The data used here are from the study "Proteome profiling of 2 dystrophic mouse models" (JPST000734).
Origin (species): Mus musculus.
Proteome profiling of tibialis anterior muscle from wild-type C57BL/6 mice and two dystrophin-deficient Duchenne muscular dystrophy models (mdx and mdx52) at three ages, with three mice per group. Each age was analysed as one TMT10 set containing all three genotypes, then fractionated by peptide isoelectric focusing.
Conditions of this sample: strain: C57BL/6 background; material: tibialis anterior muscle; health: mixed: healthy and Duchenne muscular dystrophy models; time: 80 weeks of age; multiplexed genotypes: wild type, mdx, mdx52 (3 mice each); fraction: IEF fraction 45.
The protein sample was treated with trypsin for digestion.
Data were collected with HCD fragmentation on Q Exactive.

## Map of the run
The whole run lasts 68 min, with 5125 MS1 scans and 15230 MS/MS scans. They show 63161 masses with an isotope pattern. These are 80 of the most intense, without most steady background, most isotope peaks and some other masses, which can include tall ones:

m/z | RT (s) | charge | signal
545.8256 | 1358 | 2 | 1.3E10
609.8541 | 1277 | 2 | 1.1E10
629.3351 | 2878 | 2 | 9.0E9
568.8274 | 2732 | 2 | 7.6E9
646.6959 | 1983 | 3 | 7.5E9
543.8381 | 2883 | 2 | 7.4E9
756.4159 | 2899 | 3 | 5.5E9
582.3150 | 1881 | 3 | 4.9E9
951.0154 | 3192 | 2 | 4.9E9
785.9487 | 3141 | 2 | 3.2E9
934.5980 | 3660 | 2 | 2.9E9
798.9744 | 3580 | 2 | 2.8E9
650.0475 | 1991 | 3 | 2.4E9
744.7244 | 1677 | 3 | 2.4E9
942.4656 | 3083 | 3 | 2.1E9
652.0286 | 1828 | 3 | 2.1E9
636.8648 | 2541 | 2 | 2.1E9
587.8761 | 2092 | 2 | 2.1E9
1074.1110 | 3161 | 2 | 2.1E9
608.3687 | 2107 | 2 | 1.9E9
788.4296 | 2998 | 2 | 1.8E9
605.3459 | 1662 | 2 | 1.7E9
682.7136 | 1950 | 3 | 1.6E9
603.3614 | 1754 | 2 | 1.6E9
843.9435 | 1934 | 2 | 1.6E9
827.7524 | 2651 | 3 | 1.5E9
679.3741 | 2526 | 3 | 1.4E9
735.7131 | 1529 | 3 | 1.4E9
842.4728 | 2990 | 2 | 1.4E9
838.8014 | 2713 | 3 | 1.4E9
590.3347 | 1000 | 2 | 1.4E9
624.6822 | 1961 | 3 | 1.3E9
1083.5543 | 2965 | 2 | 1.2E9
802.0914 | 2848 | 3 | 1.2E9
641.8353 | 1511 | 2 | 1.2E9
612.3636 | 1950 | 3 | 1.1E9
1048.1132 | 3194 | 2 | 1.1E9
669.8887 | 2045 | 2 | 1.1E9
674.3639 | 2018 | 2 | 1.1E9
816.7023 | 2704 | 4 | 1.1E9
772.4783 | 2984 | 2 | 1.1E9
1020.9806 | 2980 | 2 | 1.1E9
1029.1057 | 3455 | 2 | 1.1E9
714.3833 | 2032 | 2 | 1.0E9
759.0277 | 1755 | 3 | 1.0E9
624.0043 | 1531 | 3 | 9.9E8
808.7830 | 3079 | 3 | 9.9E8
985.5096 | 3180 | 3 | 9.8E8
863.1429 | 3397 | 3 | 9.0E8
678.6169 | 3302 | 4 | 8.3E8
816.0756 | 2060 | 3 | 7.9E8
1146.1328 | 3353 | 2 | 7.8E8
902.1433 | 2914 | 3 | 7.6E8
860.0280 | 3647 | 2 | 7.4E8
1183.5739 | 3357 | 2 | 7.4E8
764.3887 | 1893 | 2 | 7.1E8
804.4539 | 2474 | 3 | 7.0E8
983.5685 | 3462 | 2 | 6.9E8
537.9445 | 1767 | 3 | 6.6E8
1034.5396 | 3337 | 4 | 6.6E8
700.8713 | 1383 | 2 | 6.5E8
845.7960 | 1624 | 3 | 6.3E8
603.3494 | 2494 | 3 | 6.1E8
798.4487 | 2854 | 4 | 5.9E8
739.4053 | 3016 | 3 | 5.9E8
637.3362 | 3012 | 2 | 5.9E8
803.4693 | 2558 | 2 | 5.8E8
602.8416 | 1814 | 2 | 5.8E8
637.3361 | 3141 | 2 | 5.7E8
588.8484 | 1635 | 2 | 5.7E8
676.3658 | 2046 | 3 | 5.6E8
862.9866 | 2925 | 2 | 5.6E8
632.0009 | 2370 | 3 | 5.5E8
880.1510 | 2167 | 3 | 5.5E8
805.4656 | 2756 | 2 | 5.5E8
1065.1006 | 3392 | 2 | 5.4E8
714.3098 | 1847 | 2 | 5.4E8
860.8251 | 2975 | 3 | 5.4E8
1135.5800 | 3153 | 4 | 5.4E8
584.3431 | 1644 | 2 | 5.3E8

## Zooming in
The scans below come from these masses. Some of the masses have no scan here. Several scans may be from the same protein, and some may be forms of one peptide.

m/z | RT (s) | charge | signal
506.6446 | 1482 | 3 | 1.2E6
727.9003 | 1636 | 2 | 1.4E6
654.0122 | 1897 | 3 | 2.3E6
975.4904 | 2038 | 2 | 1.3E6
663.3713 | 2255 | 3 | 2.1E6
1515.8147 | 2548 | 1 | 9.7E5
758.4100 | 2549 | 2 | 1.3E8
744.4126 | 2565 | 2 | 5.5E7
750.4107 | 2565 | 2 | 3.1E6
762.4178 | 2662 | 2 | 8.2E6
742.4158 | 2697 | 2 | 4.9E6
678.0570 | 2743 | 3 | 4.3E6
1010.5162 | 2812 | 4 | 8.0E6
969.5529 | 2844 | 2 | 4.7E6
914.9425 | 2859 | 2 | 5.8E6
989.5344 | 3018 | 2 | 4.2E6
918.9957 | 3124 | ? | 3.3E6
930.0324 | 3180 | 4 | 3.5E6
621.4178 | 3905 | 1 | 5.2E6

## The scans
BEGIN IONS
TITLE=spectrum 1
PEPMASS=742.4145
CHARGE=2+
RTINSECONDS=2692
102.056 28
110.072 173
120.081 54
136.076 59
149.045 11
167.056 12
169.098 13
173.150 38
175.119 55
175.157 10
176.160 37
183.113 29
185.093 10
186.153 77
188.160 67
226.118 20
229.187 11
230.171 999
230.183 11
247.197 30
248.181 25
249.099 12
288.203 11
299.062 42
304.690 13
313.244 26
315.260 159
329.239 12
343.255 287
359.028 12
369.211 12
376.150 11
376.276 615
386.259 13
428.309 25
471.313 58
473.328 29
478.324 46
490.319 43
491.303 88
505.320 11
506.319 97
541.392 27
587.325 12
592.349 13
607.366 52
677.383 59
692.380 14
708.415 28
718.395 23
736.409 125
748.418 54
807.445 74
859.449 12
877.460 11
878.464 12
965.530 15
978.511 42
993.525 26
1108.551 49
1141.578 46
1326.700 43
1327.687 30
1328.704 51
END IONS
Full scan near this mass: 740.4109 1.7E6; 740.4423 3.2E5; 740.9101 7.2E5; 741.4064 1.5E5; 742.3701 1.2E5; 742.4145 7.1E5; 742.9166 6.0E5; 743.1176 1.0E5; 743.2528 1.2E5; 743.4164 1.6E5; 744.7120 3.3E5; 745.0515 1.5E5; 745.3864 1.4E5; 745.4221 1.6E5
Assigned peaks:
- y1, 376.276
- y2, 491.303
- y3, 677.383
- y4, 748.418
- y5, 877.460
- y6, 978.511
- y7, 1141.578
- b1, 343.255
- b2, 506.319
- b3, 607.366
- b4, 736.409
- b5, 807.445
- b6, 993.525
- b7, 1108.551
- y5-H2O, 859.449
- b4-H2O, 718.395
- a1, 315.260
- a2, 478.324
- a4, 708.415
- a6, 965.530
- imm E, 102.056
- imm Y, 136.076
- cleaved tag, 230.171
- y5 M+1, 878.464
Peptide call: [TMT6plex]-LYTEAWDK[TMT6plex]
Conf.: firm, 99%
Source protein: Nebulin (Neb, A0A571BF58)

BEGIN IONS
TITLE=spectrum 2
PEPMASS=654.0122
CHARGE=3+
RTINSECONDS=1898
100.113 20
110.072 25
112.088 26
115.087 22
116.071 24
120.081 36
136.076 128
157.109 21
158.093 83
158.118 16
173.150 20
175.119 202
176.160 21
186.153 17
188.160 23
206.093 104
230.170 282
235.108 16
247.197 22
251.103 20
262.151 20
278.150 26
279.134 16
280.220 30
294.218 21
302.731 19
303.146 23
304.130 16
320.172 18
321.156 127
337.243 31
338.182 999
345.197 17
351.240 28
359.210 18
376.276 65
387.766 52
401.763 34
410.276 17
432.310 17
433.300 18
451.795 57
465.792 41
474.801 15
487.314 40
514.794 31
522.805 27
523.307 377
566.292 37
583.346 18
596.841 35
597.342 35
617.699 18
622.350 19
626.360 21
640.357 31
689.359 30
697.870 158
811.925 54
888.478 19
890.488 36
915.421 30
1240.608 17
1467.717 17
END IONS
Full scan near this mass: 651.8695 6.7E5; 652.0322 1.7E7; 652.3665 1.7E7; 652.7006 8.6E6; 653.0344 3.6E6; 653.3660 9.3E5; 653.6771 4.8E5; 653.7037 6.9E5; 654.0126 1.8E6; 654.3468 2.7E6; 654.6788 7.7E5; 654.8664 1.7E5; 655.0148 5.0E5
Assigned peaks:
- y1, 175.119
- y2, 338.182
- y4, 566.292
- y7, 915.421
- b1^2, 294.218
- b2^2, 351.240
- b3^2, 401.763
- b4^2, 465.792
- b5^2, 523.307
- b6^2, 596.841
- b7^2, 640.357
- b8^2, 697.870
- b10^2, 811.925
- y1-H2O, 157.109
- y1-NH3, 158.093
- y2-H2O, 320.172
- y2-NH3, 321.156
- b5-NH3^2, 514.794
- b8-NH3^2, 689.359
- internal FS, 235.108
- imm R-NH3, 112.088
- imm F, 120.081
- imm Y, 136.076
- cleaved tag, 230.170
- b6^2 M+1, 597.342
Peptide call: [TMT6plex]-K[TMT6plex]NTQDFSDIN[Deamidated]YR
Conf.: firm, 99%
Source protein: Nebulin (Neb, A0A571BF58)

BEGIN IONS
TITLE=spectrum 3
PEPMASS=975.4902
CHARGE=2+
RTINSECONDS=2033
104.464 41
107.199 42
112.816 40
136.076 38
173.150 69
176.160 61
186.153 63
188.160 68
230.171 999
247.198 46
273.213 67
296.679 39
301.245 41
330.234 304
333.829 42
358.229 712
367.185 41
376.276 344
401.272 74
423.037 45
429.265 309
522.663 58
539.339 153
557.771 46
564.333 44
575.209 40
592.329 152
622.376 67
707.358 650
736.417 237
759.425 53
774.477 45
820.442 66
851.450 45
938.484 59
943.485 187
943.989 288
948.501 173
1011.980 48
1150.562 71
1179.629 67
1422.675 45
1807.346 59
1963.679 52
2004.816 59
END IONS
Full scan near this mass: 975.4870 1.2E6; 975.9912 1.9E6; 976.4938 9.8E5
Assigned peaks:
- y1, 376.276
- y2, 539.339
- b1, 358.229
- b2, 429.265
- b3, 592.329
- b4, 707.358
- b5, 820.442
- b6, 948.501
- b8, 1150.562
- y3-CH4SO, 622.376
- y4-CH4SO, 736.417
- y5-CH4SO, 851.450
- y6-CH4SO, 938.484
- y8-CH4SO, 1179.629
- a1, 330.234
- a2, 401.272
- a3, 564.333
- p-CH4SO^2, 943.485
- imm Y, 136.076
- cleaved tag, 230.171
- p-CH4SO^2 M+1, 943.989
Peptide call: [TMT6plex]-QAYDLQSDNM[Oxidation]YK[TMT6plex]
Conf.: firm, 99%
Source protein: Nebulin (Neb, A0A571BF58)

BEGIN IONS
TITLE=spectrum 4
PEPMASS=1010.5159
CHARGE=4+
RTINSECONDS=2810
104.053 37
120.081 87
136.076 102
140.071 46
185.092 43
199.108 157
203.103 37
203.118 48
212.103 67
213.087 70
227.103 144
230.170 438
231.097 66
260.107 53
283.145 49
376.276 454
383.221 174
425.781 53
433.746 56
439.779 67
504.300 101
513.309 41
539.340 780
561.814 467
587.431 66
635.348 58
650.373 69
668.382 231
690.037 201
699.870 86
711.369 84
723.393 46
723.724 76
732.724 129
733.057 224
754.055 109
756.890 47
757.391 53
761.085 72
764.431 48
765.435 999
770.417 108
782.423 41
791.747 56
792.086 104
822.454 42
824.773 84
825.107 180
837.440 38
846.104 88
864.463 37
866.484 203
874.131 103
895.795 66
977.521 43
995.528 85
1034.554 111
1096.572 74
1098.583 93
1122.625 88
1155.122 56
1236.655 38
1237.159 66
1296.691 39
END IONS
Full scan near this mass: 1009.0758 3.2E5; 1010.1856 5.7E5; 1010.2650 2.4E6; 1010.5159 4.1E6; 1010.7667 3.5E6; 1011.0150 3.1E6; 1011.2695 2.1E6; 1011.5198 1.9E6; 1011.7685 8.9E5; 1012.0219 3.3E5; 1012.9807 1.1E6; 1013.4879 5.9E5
Assigned peaks:
- y1, 376.276
- y2, 539.340
- y3, 668.382
- y4, 765.435
- y4^2, 383.221
- y5, 866.484
- y5^2, 433.746
- y6, 995.528
- y7, 1096.572
- b1, 587.431
- b3^2, 439.779
- b4^2, 504.300
- b5, 1122.625
- b5^2, 561.814
- b6^2, 635.348
- b7^2, 699.870
- b8^2, 756.890
- y3-H2O, 650.373
- y6-H2O, 977.521
- internal TP, 199.108
- internal TE-CO, 203.103
- internal TE-H2O, 213.087
- internal PE, 227.103
- internal TE, 231.097
- imm M, 104.053
- imm F, 120.081
- imm Y, 136.076
- cleaved tag, 230.170
- b8^2 M+1, 757.391
Peptide call: [TMT6plex]-K[TMT6plex]YQEDFENMK[TMT6plex]DQIYFM[Oxidation]QTETPEYK[TMT6plex] picked at isotope +1
Conf.: tentative, 55%
Lower-ranked matches: [TMT6plex]-K[TMT6plex]YQEDFENM[Oxidation]K[TMT6plex]DQIYFMQTETPEYK[TMT6plex] picked at isotope +1 (tentative, 40%)
Positional isomers that this scan does not fully resolve.
Source protein: Nebulin (Neb, A0A571BF58)

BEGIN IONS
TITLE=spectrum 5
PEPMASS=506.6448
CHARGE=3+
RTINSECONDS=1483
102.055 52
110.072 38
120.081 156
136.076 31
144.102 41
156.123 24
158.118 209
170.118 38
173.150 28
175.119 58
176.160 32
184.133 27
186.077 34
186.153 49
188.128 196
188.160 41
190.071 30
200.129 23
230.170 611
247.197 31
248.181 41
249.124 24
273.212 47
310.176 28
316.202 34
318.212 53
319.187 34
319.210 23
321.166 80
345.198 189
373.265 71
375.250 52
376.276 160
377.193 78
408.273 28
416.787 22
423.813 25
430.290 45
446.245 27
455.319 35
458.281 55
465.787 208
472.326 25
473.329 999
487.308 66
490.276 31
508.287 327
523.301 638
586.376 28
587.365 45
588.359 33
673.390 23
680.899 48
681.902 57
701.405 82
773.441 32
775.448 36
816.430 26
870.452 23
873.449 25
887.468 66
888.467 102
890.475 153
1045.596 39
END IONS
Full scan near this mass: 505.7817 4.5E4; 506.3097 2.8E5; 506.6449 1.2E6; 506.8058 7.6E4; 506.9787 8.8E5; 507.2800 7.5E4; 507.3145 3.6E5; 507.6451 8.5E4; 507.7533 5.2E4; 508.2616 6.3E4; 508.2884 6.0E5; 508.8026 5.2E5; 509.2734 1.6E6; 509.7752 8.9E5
Assigned peaks:
- y1, 376.276
- y2, 473.329
- y3, 588.359
- y6^2, 587.365
- b1, 345.198
- b2, 458.281
- b3^2, 408.273
- b4^2, 465.787
- b5, 1045.596
- b5^2, 523.301
- y2-H2O, 455.319
- a2, 430.290
- internal IK[TMT6plex]D, 586.376
- internal IK[TMT6plex]DD, 701.405
- cleaved tag, 230.170
Peptide call: [TMT6plex]-N[Deamidated]IK[TMT6plex]DDPK[TMT6plex]
Conf.: firm, 99%
Source protein: Nebulin (Neb, A0A571BF58)

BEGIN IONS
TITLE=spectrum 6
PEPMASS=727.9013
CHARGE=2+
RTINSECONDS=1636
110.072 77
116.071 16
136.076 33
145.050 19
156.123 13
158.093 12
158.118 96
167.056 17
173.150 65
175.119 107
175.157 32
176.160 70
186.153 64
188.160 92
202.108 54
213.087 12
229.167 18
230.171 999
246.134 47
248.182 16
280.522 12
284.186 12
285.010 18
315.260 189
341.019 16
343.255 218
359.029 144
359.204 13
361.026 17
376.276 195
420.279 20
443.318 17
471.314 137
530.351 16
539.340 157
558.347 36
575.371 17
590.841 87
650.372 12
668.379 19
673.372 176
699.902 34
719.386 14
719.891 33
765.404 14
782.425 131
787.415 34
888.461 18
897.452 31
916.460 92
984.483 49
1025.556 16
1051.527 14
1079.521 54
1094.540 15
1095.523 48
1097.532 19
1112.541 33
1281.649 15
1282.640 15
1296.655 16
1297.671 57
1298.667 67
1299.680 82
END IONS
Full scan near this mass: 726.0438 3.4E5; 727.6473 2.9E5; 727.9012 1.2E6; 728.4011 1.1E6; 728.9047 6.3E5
Assigned peaks:
- y1, 376.276
- y2, 539.340
- y3, 668.379
- y4, 782.425
- y5, 897.452
- y6, 984.483
- y7, 1112.541
- b1, 343.255
- b2, 471.314
- b3, 558.347
- b4, 673.372
- b5, 787.415
- b6, 916.460
- b7, 1079.521
- y3-H2O, 650.372
- y4-NH3, 765.404
- y7-H2O, 1094.540
- y7-NH3, 1095.523
- a1, 315.260
- a2, 443.318
- a3, 530.351
- a6, 888.461
- a7, 1051.527
- p-NH3^2, 719.386
- imm Y, 136.076
- cleaved tag, 230.171
Peptide call: [TMT6plex]-IQSDNEYK[TMT6plex]
Conf.: firm, 99%
Source protein: Nebulin (Neb, A0A571BF58)

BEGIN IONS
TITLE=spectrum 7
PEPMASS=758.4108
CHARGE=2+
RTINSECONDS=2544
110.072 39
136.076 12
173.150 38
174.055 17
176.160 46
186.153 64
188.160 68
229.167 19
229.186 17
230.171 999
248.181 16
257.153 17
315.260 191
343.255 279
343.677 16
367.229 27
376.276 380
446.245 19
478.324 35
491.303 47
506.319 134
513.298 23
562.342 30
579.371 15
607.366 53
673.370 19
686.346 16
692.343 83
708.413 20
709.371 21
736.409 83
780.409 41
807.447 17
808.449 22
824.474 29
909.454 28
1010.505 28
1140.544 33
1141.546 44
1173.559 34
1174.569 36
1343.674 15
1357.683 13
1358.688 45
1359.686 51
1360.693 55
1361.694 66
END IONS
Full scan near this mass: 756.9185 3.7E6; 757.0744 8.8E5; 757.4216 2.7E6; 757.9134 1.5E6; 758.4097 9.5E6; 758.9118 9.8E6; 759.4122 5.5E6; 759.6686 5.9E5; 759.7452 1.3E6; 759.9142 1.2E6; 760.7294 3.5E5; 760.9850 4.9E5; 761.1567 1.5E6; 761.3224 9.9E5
Compared with scan 1, the neutral mass is about 31.99 Da heavier. Recurring here: scan 1's b1, b2, b3, b4, b5, y1 and y2. Shifted by that mass: that scan's b7 to 1140.544, y3 to 709.371, y4 to 780.409, y5 to 909.454, y6 to 1010.505.
Assigned peaks:
- y1, 376.276
- y2, 491.303
- y3, 709.371
- y4, 780.409
- y5, 909.454
- y6, 1010.505
- y7, 1173.559
- b1, 343.255
- b2, 506.319
- b3, 607.366
- b4, 736.409
- b5, 807.447
- b7, 1140.544
- y3-NH3, 692.343
- a1, 315.260
- a2, 478.324
- a3, 579.371
- a4, 708.413
- imm Y, 136.076
- cleaved tag, 230.171
- b7 M+1, 1141.546
- y7 M+1, 1174.569
Peptide call: [TMT6plex]-LYTEAW[Dioxidation]DK[TMT6plex]
Conf.: good, 90%
Source protein: Nebulin (Neb, A0A571BF58)

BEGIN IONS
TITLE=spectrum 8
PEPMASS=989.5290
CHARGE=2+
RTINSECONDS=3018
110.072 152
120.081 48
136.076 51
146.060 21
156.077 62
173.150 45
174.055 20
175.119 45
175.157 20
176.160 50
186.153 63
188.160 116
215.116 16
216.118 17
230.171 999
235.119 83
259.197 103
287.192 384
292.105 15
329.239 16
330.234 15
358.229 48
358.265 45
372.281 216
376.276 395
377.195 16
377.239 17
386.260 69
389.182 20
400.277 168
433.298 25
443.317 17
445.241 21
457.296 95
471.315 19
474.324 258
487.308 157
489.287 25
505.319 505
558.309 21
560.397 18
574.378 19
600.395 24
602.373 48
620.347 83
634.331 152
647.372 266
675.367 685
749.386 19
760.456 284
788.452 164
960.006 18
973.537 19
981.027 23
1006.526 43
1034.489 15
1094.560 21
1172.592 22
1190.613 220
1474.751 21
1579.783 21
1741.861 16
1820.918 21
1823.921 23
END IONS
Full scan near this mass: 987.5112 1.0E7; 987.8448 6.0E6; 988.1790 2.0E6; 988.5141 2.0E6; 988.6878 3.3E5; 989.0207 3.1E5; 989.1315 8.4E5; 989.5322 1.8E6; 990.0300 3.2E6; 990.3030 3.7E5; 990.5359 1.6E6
Assigned peaks:
- y1, 376.276
- y2, 505.319
- y3, 620.347
- y4, 749.386
- y7, 1006.526
- y9, 1190.613
- b1, 287.192
- b2, 400.277
- b3, 457.296
- b4, 675.367
- b5, 788.452
- y1-H2O, 358.265
- y2-H2O, 487.308
- y9-H2O, 1172.592
- a1, 259.197
- a2, 372.281
- a4, 647.372
- a5, 760.456
- p-NH3^2, 981.027
- internal IGW[Dioxidation], 389.182
- cleaved tag, 230.171
Peptide call: [TMT6plex]-GIGW[Dioxidation]IPSGSLEDEK[TMT6plex]
Conf.: good, 90%
Source protein: Nebulin (Neb, A0A571BF58)

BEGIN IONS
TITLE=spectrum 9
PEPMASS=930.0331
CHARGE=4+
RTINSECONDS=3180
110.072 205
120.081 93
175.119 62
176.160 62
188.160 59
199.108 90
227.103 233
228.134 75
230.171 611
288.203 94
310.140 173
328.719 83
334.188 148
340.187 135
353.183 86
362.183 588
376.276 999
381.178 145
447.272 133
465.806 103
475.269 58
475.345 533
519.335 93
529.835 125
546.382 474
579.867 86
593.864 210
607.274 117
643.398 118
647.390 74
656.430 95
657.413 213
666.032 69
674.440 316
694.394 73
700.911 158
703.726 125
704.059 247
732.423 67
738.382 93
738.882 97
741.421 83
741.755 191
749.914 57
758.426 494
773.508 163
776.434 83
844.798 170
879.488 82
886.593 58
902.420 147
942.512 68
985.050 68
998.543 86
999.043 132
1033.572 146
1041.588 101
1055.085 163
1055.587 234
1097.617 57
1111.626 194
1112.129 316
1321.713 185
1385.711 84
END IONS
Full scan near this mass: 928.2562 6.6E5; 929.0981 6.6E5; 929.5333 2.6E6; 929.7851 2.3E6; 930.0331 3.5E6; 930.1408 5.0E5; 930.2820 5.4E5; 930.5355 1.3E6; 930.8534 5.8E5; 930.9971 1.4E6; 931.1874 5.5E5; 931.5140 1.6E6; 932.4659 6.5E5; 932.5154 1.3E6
Assigned peaks:
- y1, 376.276
- y2, 475.345
- y3, 546.382
- y4, 674.440
- y5, 773.508
- y6, 886.593
- b5, 902.420
- b8^2, 738.382
- b10^2, 998.543
- b10^3, 666.032
- b11^2, 1055.085
- b11^3, 703.726
- b12^2, 1111.626
- b12^3, 741.421
- y4-H2O, 656.430
- y4-NH3, 657.413
- internal PPD, 310.140
- internal PEL, 340.187
- internal PPDA, 381.178
- internal PPDAPE, 607.274
- cleaved tag, 230.171
- b11^3 M+1, 704.059
- b8^2 M+1, 738.882
- b12^3 M+1, 741.755
- b10^2 M+1, 999.043
- b11^2 M+1, 1055.587
- b12^2 M+1, 1112.129
Peptide call: [TMT6plex]-QNWEDTK[TMT6plex]DK[TMT6plex]YLLPPDAPELVQAVK[TMT6plex] picked at isotope +3
Conf.: good, 90%
Source protein: Nebulin (Neb, A0A571BF58)

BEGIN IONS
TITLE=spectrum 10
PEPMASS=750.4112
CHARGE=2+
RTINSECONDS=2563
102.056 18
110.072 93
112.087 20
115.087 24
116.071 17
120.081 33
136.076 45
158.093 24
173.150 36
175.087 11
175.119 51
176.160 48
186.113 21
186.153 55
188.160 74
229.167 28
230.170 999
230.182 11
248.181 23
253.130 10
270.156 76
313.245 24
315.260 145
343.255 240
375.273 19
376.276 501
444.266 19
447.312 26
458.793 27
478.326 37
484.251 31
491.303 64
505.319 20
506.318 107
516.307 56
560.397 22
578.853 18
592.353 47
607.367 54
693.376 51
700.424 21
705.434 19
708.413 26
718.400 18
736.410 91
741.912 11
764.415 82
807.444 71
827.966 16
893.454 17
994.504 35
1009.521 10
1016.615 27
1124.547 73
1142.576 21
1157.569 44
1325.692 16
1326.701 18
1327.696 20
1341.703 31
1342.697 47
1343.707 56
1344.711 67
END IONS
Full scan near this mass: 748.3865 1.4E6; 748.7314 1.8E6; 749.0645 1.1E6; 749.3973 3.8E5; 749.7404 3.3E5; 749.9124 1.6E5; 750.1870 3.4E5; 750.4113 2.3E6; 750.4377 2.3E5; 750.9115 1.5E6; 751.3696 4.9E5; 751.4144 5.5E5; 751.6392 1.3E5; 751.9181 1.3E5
Against scan 1, the neutral mass is about 15.99 Da heavier. The peaks in common include that scan's b1, b2, b3, b4, b5, y1 and y2. Moved by the same mass: scan 1's b6 to 1009.521, b7 to 1124.547, y3 to 693.376, y4 to 764.415, y5 to 893.454.
Assigned peaks:
- y1, 376.276
- y2, 491.303
- y3, 693.376
- y4, 764.415
- y5, 893.454
- y6, 994.504
- y7, 1157.569
- b1, 343.255
- b2, 506.318
- b3, 607.367
- b4, 736.410
- b5, 807.444
- b6, 1009.521
- b7, 1124.547
- b4-H2O, 718.400
- a1, 315.260
- a2, 478.326
- a4, 708.413
- imm E, 102.056
- imm Y, 136.076
- cleaved tag, 230.170
Peptide call: [TMT6plex]-LYTEAW[Oxidation]DK[TMT6plex]
Conf.: good, 90%
Source protein: Nebulin (Neb, A0A571BF58)

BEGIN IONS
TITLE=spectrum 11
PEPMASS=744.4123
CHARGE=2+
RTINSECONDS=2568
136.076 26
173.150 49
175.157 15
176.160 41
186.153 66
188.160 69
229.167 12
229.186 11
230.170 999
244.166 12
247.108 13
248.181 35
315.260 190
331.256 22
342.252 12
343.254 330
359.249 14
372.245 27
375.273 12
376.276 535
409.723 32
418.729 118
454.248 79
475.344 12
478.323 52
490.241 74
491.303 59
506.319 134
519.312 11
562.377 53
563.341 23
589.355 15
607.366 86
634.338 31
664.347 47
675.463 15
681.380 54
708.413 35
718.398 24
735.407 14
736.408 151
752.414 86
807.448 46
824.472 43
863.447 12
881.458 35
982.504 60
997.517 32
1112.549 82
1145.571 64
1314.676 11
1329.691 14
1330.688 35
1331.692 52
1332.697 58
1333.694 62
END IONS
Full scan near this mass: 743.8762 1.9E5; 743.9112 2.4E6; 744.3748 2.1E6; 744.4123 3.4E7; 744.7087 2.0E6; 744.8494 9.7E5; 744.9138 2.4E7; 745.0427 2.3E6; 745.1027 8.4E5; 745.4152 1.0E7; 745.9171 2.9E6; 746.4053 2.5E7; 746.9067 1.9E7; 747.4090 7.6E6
Compared with scan 1, this peptide measures about 4.00 Da heavier. The peaks in common include that scan's b1, b2, b3, b4, b5, y1 and y2. Moved by the same mass: that scan's b6 to 997.517, b7 to 1112.549, y3 to 681.380, y4 to 752.414, y5 to 881.458.
Assigned peaks:
- y1, 376.276
- y2, 491.303
- y3, 681.380
- y4, 752.414
- y5, 881.458
- y6, 982.504
- y7, 1145.571
- b1, 343.254
- b2, 506.319
- b3, 607.366
- b4, 736.408
- b5, 807.448
- b6, 997.517
- b7, 1112.549
- y1-NH3, 359.249
- y3-NH3, 664.347
- y5-H2O, 863.447
- b3-H2O, 589.355
- b4-H2O, 718.398
- a1, 315.260
- a2, 478.323
- a4, 708.413
- p-H2O^2, 735.407
- imm Y, 136.076
- cleaved tag, 230.170
Peptide call: [TMT6plex]-LYTEAW[Trp->Kynurenin]DK[TMT6plex]
Conf.: good, 90%
Source protein: Nebulin (Neb, A0A571BF58)

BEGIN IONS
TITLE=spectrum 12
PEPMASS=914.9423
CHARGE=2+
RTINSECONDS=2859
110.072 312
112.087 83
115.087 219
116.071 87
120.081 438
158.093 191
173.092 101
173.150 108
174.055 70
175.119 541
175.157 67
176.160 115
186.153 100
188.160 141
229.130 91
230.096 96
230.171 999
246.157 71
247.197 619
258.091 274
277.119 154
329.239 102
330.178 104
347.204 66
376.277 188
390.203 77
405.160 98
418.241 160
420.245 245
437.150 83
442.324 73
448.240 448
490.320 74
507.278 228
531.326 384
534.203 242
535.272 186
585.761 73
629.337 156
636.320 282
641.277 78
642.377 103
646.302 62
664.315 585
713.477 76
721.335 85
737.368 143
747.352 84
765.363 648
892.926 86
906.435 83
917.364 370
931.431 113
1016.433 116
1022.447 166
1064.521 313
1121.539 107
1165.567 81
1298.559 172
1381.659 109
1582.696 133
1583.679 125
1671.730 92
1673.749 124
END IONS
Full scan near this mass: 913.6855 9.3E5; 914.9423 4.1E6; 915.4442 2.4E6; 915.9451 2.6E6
Assigned peaks:
- y1, 175.119
- y2, 246.157
- y3, 347.204
- y4, 418.241
- y5, 531.326
- y9, 1064.521
- y10, 1165.567
- b1, 448.240
- b2, 535.272
- b3, 664.315
- b4, 765.363
- b6, 1022.447
- b8, 1298.559
- y1-NH3, 158.093
- y2-NH3, 229.130
- y3-NH3, 330.178
- b3-H2O, 646.302
- b4-H2O, 747.352
- a1, 420.245
- a2, 507.278
- a3, 636.320
- a4, 737.368
- p-NH3^2, 906.435
- internal AT, 173.092
- internal PC[Carbamidomethyl]-CO, 230.096
- internal PC[Carbamidomethyl], 258.091
- internal FE, 277.119
- internal FEI, 390.203
- internal PC[Carbamidomethyl]F, 405.160
- internal C[Carbamidomethyl]FE, 437.150
- internal PC[Carbamidomethyl]FE, 534.203
- imm R-NH3, 112.087
- imm F, 120.081
- cleaved tag, 230.171
Peptide call: [TMT6plex]-W[Dioxidation]SETPC[Carbamidomethyl]FEIATAR
Conf.: good, 90%
Source protein: Nebulin (Neb, A0A571BF58)

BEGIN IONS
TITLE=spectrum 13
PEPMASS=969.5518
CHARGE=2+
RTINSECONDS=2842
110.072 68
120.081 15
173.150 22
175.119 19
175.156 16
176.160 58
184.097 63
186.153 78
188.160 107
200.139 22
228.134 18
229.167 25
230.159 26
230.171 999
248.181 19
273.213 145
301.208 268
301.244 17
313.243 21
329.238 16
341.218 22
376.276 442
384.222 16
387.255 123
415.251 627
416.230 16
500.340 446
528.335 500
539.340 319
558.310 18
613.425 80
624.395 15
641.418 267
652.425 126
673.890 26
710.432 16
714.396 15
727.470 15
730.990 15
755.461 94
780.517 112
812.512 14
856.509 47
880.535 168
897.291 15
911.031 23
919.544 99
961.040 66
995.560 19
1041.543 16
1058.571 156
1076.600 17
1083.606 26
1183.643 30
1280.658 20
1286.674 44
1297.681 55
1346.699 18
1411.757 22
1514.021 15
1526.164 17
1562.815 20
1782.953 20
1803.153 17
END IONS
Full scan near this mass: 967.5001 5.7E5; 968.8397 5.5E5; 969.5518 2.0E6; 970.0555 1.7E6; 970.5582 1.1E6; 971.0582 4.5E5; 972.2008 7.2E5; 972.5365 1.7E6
Assigned peaks:
- y1, 376.276
- y2, 539.340
- y3, 652.425
- y4, 880.535
- y5, 995.560
- y7, 1183.643
- y8, 1297.681
- b1, 301.208
- b2, 415.251
- b3, 528.335
- b4, 641.418
- b5, 755.461
- b6, 856.509
- b8, 1058.571
- b9, 1286.674
- b11, 1562.815
- y8-NH3, 1280.658
- b4-NH3, 624.395
- b8-NH3, 1041.543
- a1, 273.213
- a2, 387.255
- a3, 500.340
- a4, 613.425
- a5, 727.470
- p-NH3^2, 961.040
- internal NL-CO, 200.139
- internal NL, 228.134
- internal NLI, 341.218
- cleaved tag, 230.171
Peptide call: [TMT6plex]-ANLINTSDK[Succinyl]LYK[TMT6plex]
Conf.: good, 90%
Source protein: Nebulin (Neb, A0A571BF58)

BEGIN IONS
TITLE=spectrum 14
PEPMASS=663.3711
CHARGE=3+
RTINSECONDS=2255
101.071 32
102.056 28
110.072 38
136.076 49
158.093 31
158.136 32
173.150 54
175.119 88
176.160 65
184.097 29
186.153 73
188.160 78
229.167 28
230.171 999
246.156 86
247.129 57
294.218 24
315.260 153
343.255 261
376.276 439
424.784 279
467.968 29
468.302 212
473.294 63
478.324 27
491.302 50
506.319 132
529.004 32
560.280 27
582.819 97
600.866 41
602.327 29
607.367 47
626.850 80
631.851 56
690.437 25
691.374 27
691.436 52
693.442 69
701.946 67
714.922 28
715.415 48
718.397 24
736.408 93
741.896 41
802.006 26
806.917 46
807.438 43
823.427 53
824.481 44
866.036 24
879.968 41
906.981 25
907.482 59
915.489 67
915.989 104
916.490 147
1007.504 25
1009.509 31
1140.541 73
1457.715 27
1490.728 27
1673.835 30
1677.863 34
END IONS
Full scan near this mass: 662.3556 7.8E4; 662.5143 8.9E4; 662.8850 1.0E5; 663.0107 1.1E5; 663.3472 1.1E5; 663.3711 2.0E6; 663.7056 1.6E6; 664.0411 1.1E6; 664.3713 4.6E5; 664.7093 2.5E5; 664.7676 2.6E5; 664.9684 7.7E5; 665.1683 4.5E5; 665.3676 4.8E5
Relative to scan 7, this peptide measures about 472.28 Da heavier. The peaks in common include that scan's b1, b2, b3, b4, b5, b7, y1 and y2.
Assigned peaks:
- y1, 376.276
- y2, 491.302
- y2^2, 246.156
- y3^2, 424.784
- y6^2, 626.850
- y7^2, 691.374
- y8^2, 741.896
- y9^2, 823.427
- b1, 343.255
- b2, 506.319
- b3, 607.367
- b4, 736.408
- b5, 807.438
- b7, 1140.541
- b9^2, 806.917
- y2-H2O, 473.294
- y5-NH3^2, 582.819
- b4-H2O, 718.397
- b6-H2O, 1007.504
- a1, 315.260
- a2, 478.324
- imm E, 102.056
- imm Y, 136.076
- cleaved tag, 230.171
Peptide call: [TMT6plex]-LYTEAW[Dioxidation]DK[TMT6plex]DK[TMT6plex]
Conf.: good, 90%
Source protein: Nebulin (Neb, A0A571BF58)

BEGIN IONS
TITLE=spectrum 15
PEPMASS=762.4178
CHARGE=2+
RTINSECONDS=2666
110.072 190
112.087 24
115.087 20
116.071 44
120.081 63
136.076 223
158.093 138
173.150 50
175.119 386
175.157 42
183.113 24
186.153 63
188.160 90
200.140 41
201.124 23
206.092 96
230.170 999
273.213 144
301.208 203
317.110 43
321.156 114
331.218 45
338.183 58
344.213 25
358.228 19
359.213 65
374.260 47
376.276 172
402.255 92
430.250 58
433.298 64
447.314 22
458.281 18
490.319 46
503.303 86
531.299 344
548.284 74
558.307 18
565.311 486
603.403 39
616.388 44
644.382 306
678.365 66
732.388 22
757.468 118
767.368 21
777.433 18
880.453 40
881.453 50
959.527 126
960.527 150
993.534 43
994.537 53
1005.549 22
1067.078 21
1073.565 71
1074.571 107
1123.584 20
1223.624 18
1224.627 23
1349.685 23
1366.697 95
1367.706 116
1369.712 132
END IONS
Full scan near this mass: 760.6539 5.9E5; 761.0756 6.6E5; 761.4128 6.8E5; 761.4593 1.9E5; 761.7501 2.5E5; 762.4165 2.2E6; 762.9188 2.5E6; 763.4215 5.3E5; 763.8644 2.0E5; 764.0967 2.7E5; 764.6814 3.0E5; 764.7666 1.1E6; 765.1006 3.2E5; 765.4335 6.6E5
Assigned peaks:
- y1, 175.119
- y2, 338.183
- y4, 565.311
- y6, 767.368
- y7, 880.453
- y8, 993.534
- y10, 1223.624
- b1, 301.208
- b2, 402.255
- b3, 531.299
- b4, 644.382
- b5, 757.468
- b7, 959.527
- b8, 1073.565
- y1-NH3, 158.093
- y2-NH3, 321.156
- y4-NH3, 548.284
- a1, 273.213
- a2, 374.260
- a3, 503.303
- a4, 616.388
- internal LS-H2O, 183.113
- internal LS, 201.124
- internal SDN, 317.110
- imm R-NH3, 112.087
- imm Y, 136.076
- cleaved tag, 230.170
- b7 M+1, 960.527
- y8 M+1, 994.537
- y10 M+1, 1224.627
Peptide call: [TMT6plex]-ATEILSDNIYR
Conf.: firm, 99%
Source protein: Nebulin (Neb, A0A571BF58)

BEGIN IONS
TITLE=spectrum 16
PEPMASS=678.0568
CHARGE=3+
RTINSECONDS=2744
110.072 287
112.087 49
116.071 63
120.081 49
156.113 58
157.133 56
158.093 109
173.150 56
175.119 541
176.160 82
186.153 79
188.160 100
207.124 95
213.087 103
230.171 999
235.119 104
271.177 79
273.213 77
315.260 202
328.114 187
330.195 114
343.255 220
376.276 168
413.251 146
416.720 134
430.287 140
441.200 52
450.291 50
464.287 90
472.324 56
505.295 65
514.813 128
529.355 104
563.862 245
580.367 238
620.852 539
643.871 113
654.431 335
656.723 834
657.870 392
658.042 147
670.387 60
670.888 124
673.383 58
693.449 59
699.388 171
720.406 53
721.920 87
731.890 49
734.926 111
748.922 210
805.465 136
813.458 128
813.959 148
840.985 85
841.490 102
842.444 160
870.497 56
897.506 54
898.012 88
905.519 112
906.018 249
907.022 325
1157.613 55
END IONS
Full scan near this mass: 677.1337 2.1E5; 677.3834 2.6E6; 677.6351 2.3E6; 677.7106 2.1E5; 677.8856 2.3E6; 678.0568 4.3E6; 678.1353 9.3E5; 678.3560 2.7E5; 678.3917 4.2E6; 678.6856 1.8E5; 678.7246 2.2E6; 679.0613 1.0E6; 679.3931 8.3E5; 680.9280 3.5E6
Assigned peaks:
- y1, 175.119
- y4, 472.324
- b1, 343.255
- b2, 430.287
- b3, 529.355
- b6, 842.444
- b8^2, 657.870
- y1-NH3, 158.093
- y2-NH3, 271.177
- y6-CH4SO, 654.431
- a1, 315.260
- p-CH4SO^3, 656.723
- imm R-NH3, 112.087
- cleaved tag, 230.171
Peptide call: [TMT6plex]-LSVTD[Dehydrated]DK[TMT6plex]DM[Oxidation]VLALR
Conf.: tentative, 40%
Lower-ranked matches: [TMT6plex]-LSVTDD[Dehydrated]K[TMT6plex]DM[Oxidation]VLALR (tentative, 40%); [TMT6plex]-LSVT[Dehydrated]DDK[TMT6plex]DM[Oxidation]VLALR (speculative, 5%)
Positional isomers that this scan does not fully resolve.
Source protein: Nebulin (Neb, A0A571BF58)

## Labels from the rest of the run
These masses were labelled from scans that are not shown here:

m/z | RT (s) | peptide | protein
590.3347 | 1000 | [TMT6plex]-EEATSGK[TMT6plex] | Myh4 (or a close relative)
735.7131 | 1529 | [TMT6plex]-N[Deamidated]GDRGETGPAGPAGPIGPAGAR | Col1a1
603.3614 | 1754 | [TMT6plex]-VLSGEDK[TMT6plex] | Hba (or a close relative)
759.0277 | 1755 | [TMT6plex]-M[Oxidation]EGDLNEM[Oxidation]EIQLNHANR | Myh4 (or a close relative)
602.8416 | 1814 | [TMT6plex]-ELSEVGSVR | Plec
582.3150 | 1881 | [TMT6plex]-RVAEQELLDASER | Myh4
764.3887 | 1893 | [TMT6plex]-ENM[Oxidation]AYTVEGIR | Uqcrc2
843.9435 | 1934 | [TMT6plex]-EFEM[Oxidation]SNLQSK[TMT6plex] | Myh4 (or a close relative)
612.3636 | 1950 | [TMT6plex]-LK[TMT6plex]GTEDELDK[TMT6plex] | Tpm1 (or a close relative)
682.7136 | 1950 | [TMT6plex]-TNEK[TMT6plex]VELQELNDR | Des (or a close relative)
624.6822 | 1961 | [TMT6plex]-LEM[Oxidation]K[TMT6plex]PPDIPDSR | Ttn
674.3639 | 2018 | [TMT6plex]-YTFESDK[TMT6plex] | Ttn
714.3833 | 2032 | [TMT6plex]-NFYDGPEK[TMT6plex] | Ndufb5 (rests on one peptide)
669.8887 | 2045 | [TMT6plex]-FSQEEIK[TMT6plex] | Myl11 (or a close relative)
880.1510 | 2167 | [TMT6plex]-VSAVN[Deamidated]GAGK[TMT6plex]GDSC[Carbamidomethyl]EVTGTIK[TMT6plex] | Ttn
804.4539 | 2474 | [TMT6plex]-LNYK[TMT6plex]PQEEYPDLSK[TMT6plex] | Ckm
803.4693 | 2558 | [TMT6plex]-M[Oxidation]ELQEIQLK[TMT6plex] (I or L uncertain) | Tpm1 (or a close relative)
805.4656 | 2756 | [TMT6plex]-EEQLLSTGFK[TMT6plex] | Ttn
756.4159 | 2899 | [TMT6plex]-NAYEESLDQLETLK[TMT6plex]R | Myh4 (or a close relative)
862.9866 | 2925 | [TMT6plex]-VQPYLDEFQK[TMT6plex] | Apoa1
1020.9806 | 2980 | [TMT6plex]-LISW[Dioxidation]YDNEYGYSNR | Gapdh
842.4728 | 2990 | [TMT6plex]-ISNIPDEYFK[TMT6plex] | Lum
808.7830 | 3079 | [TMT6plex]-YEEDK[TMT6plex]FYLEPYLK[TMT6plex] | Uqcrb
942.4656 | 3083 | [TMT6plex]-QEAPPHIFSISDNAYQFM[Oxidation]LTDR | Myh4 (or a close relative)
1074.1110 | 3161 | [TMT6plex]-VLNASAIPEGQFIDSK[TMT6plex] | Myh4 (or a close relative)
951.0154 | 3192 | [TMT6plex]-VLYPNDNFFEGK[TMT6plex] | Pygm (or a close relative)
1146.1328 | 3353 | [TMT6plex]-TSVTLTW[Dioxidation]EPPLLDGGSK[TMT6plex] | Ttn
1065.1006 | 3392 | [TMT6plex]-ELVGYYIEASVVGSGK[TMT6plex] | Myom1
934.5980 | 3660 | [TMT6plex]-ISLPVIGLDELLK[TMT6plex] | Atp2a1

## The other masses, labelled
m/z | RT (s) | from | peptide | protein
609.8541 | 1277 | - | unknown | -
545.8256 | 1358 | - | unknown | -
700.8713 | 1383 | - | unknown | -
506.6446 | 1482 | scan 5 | [TMT6plex]-N[Deamidated]IK[TMT6plex]DDPK[TMT6plex] | Neb
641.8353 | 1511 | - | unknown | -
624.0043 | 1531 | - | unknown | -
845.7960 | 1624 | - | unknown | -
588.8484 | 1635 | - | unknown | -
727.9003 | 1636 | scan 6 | [TMT6plex]-IQSDNEYK[TMT6plex] | Neb
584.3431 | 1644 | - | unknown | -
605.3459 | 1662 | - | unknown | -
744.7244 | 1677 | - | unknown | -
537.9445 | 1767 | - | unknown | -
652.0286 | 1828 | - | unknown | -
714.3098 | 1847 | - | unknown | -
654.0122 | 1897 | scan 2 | [TMT6plex]-K[TMT6plex]NTQDFSDIN[Deamidated]YR | Neb
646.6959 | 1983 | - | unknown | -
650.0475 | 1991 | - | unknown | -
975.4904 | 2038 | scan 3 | [TMT6plex]-QAYDLQSDNM[Oxidation]YK[TMT6plex] | Neb
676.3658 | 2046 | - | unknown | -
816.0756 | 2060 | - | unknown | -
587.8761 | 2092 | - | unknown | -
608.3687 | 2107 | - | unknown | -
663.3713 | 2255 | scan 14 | [TMT6plex]-LYTEAW[Dioxidation]DK[TMT6plex]DK[TMT6plex] | Neb
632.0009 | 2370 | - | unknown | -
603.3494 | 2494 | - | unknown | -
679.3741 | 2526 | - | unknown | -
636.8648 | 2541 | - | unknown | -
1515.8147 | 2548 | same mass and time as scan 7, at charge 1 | [TMT6plex]-LYTEAW[Dioxidation]DK[TMT6plex] | Neb
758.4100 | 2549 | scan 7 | [TMT6plex]-LYTEAW[Dioxidation]DK[TMT6plex] | Neb
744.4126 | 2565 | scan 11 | [TMT6plex]-LYTEAW[Trp->Kynurenin]DK[TMT6plex] | Neb
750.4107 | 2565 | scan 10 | [TMT6plex]-LYTEAW[Oxidation]DK[TMT6plex] | Neb
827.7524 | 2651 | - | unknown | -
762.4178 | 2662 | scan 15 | [TMT6plex]-ATEILSDNIYR | Neb
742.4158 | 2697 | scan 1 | [TMT6plex]-LYTEAWDK[TMT6plex] | Neb
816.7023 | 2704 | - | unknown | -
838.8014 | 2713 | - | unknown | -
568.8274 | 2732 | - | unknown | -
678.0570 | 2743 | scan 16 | [TMT6plex]-LSVTD[Dehydrated]DK[TMT6plex]DM[Oxidation]VLALR (site uncertain) | Neb
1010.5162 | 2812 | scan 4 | [TMT6plex]-K[TMT6plex]YQEDFENMK[TMT6plex]DQIYFM[Oxidation]QTETPEYK[TMT6plex] picked at isotope +1 (site uncertain) | Neb
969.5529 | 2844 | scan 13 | [TMT6plex]-ANLINTSDK[Succinyl]LYK[TMT6plex] | Neb
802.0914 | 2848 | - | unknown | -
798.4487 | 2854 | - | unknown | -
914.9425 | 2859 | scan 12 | [TMT6plex]-W[Dioxidation]SETPC[Carbamidomethyl]FEIATAR | Neb
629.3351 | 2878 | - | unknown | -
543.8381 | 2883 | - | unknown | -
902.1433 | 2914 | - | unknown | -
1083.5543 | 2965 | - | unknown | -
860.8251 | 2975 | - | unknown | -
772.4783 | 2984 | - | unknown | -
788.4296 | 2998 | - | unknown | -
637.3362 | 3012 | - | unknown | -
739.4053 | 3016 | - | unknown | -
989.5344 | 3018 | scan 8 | [TMT6plex]-GIGW[Dioxidation]IPSGSLEDEK[TMT6plex] | Neb
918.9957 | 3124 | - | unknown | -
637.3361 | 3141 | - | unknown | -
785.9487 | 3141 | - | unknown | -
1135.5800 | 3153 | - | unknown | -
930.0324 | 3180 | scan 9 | [TMT6plex]-QNWEDTK[TMT6plex]DK[TMT6plex]YLLPPDAPELVQAVK[TMT6plex] picked at isotope +3 | Neb
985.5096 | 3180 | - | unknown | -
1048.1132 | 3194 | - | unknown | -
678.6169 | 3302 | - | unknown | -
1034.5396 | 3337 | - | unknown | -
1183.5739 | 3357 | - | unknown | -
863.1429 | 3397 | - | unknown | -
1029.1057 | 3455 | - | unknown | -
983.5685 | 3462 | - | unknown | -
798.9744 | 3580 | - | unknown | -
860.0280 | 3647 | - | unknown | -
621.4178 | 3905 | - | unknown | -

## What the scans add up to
- Scans 1, 2, 3, 4, 5, 6, 7, 8, 9, 10, 11, 12, 13, 14, 15 and 16: 13 peptides of Nebulin (Neb, A0A571BF58). These scans cover residues 169-192, 284-296, 306-329, 2157-2164, 2500-2511, 2562-2568, 2659-2672, 2883-2894, 2960-2969, 3648-3658, 6353-6366 and 7315-7326 of its 7523 residues.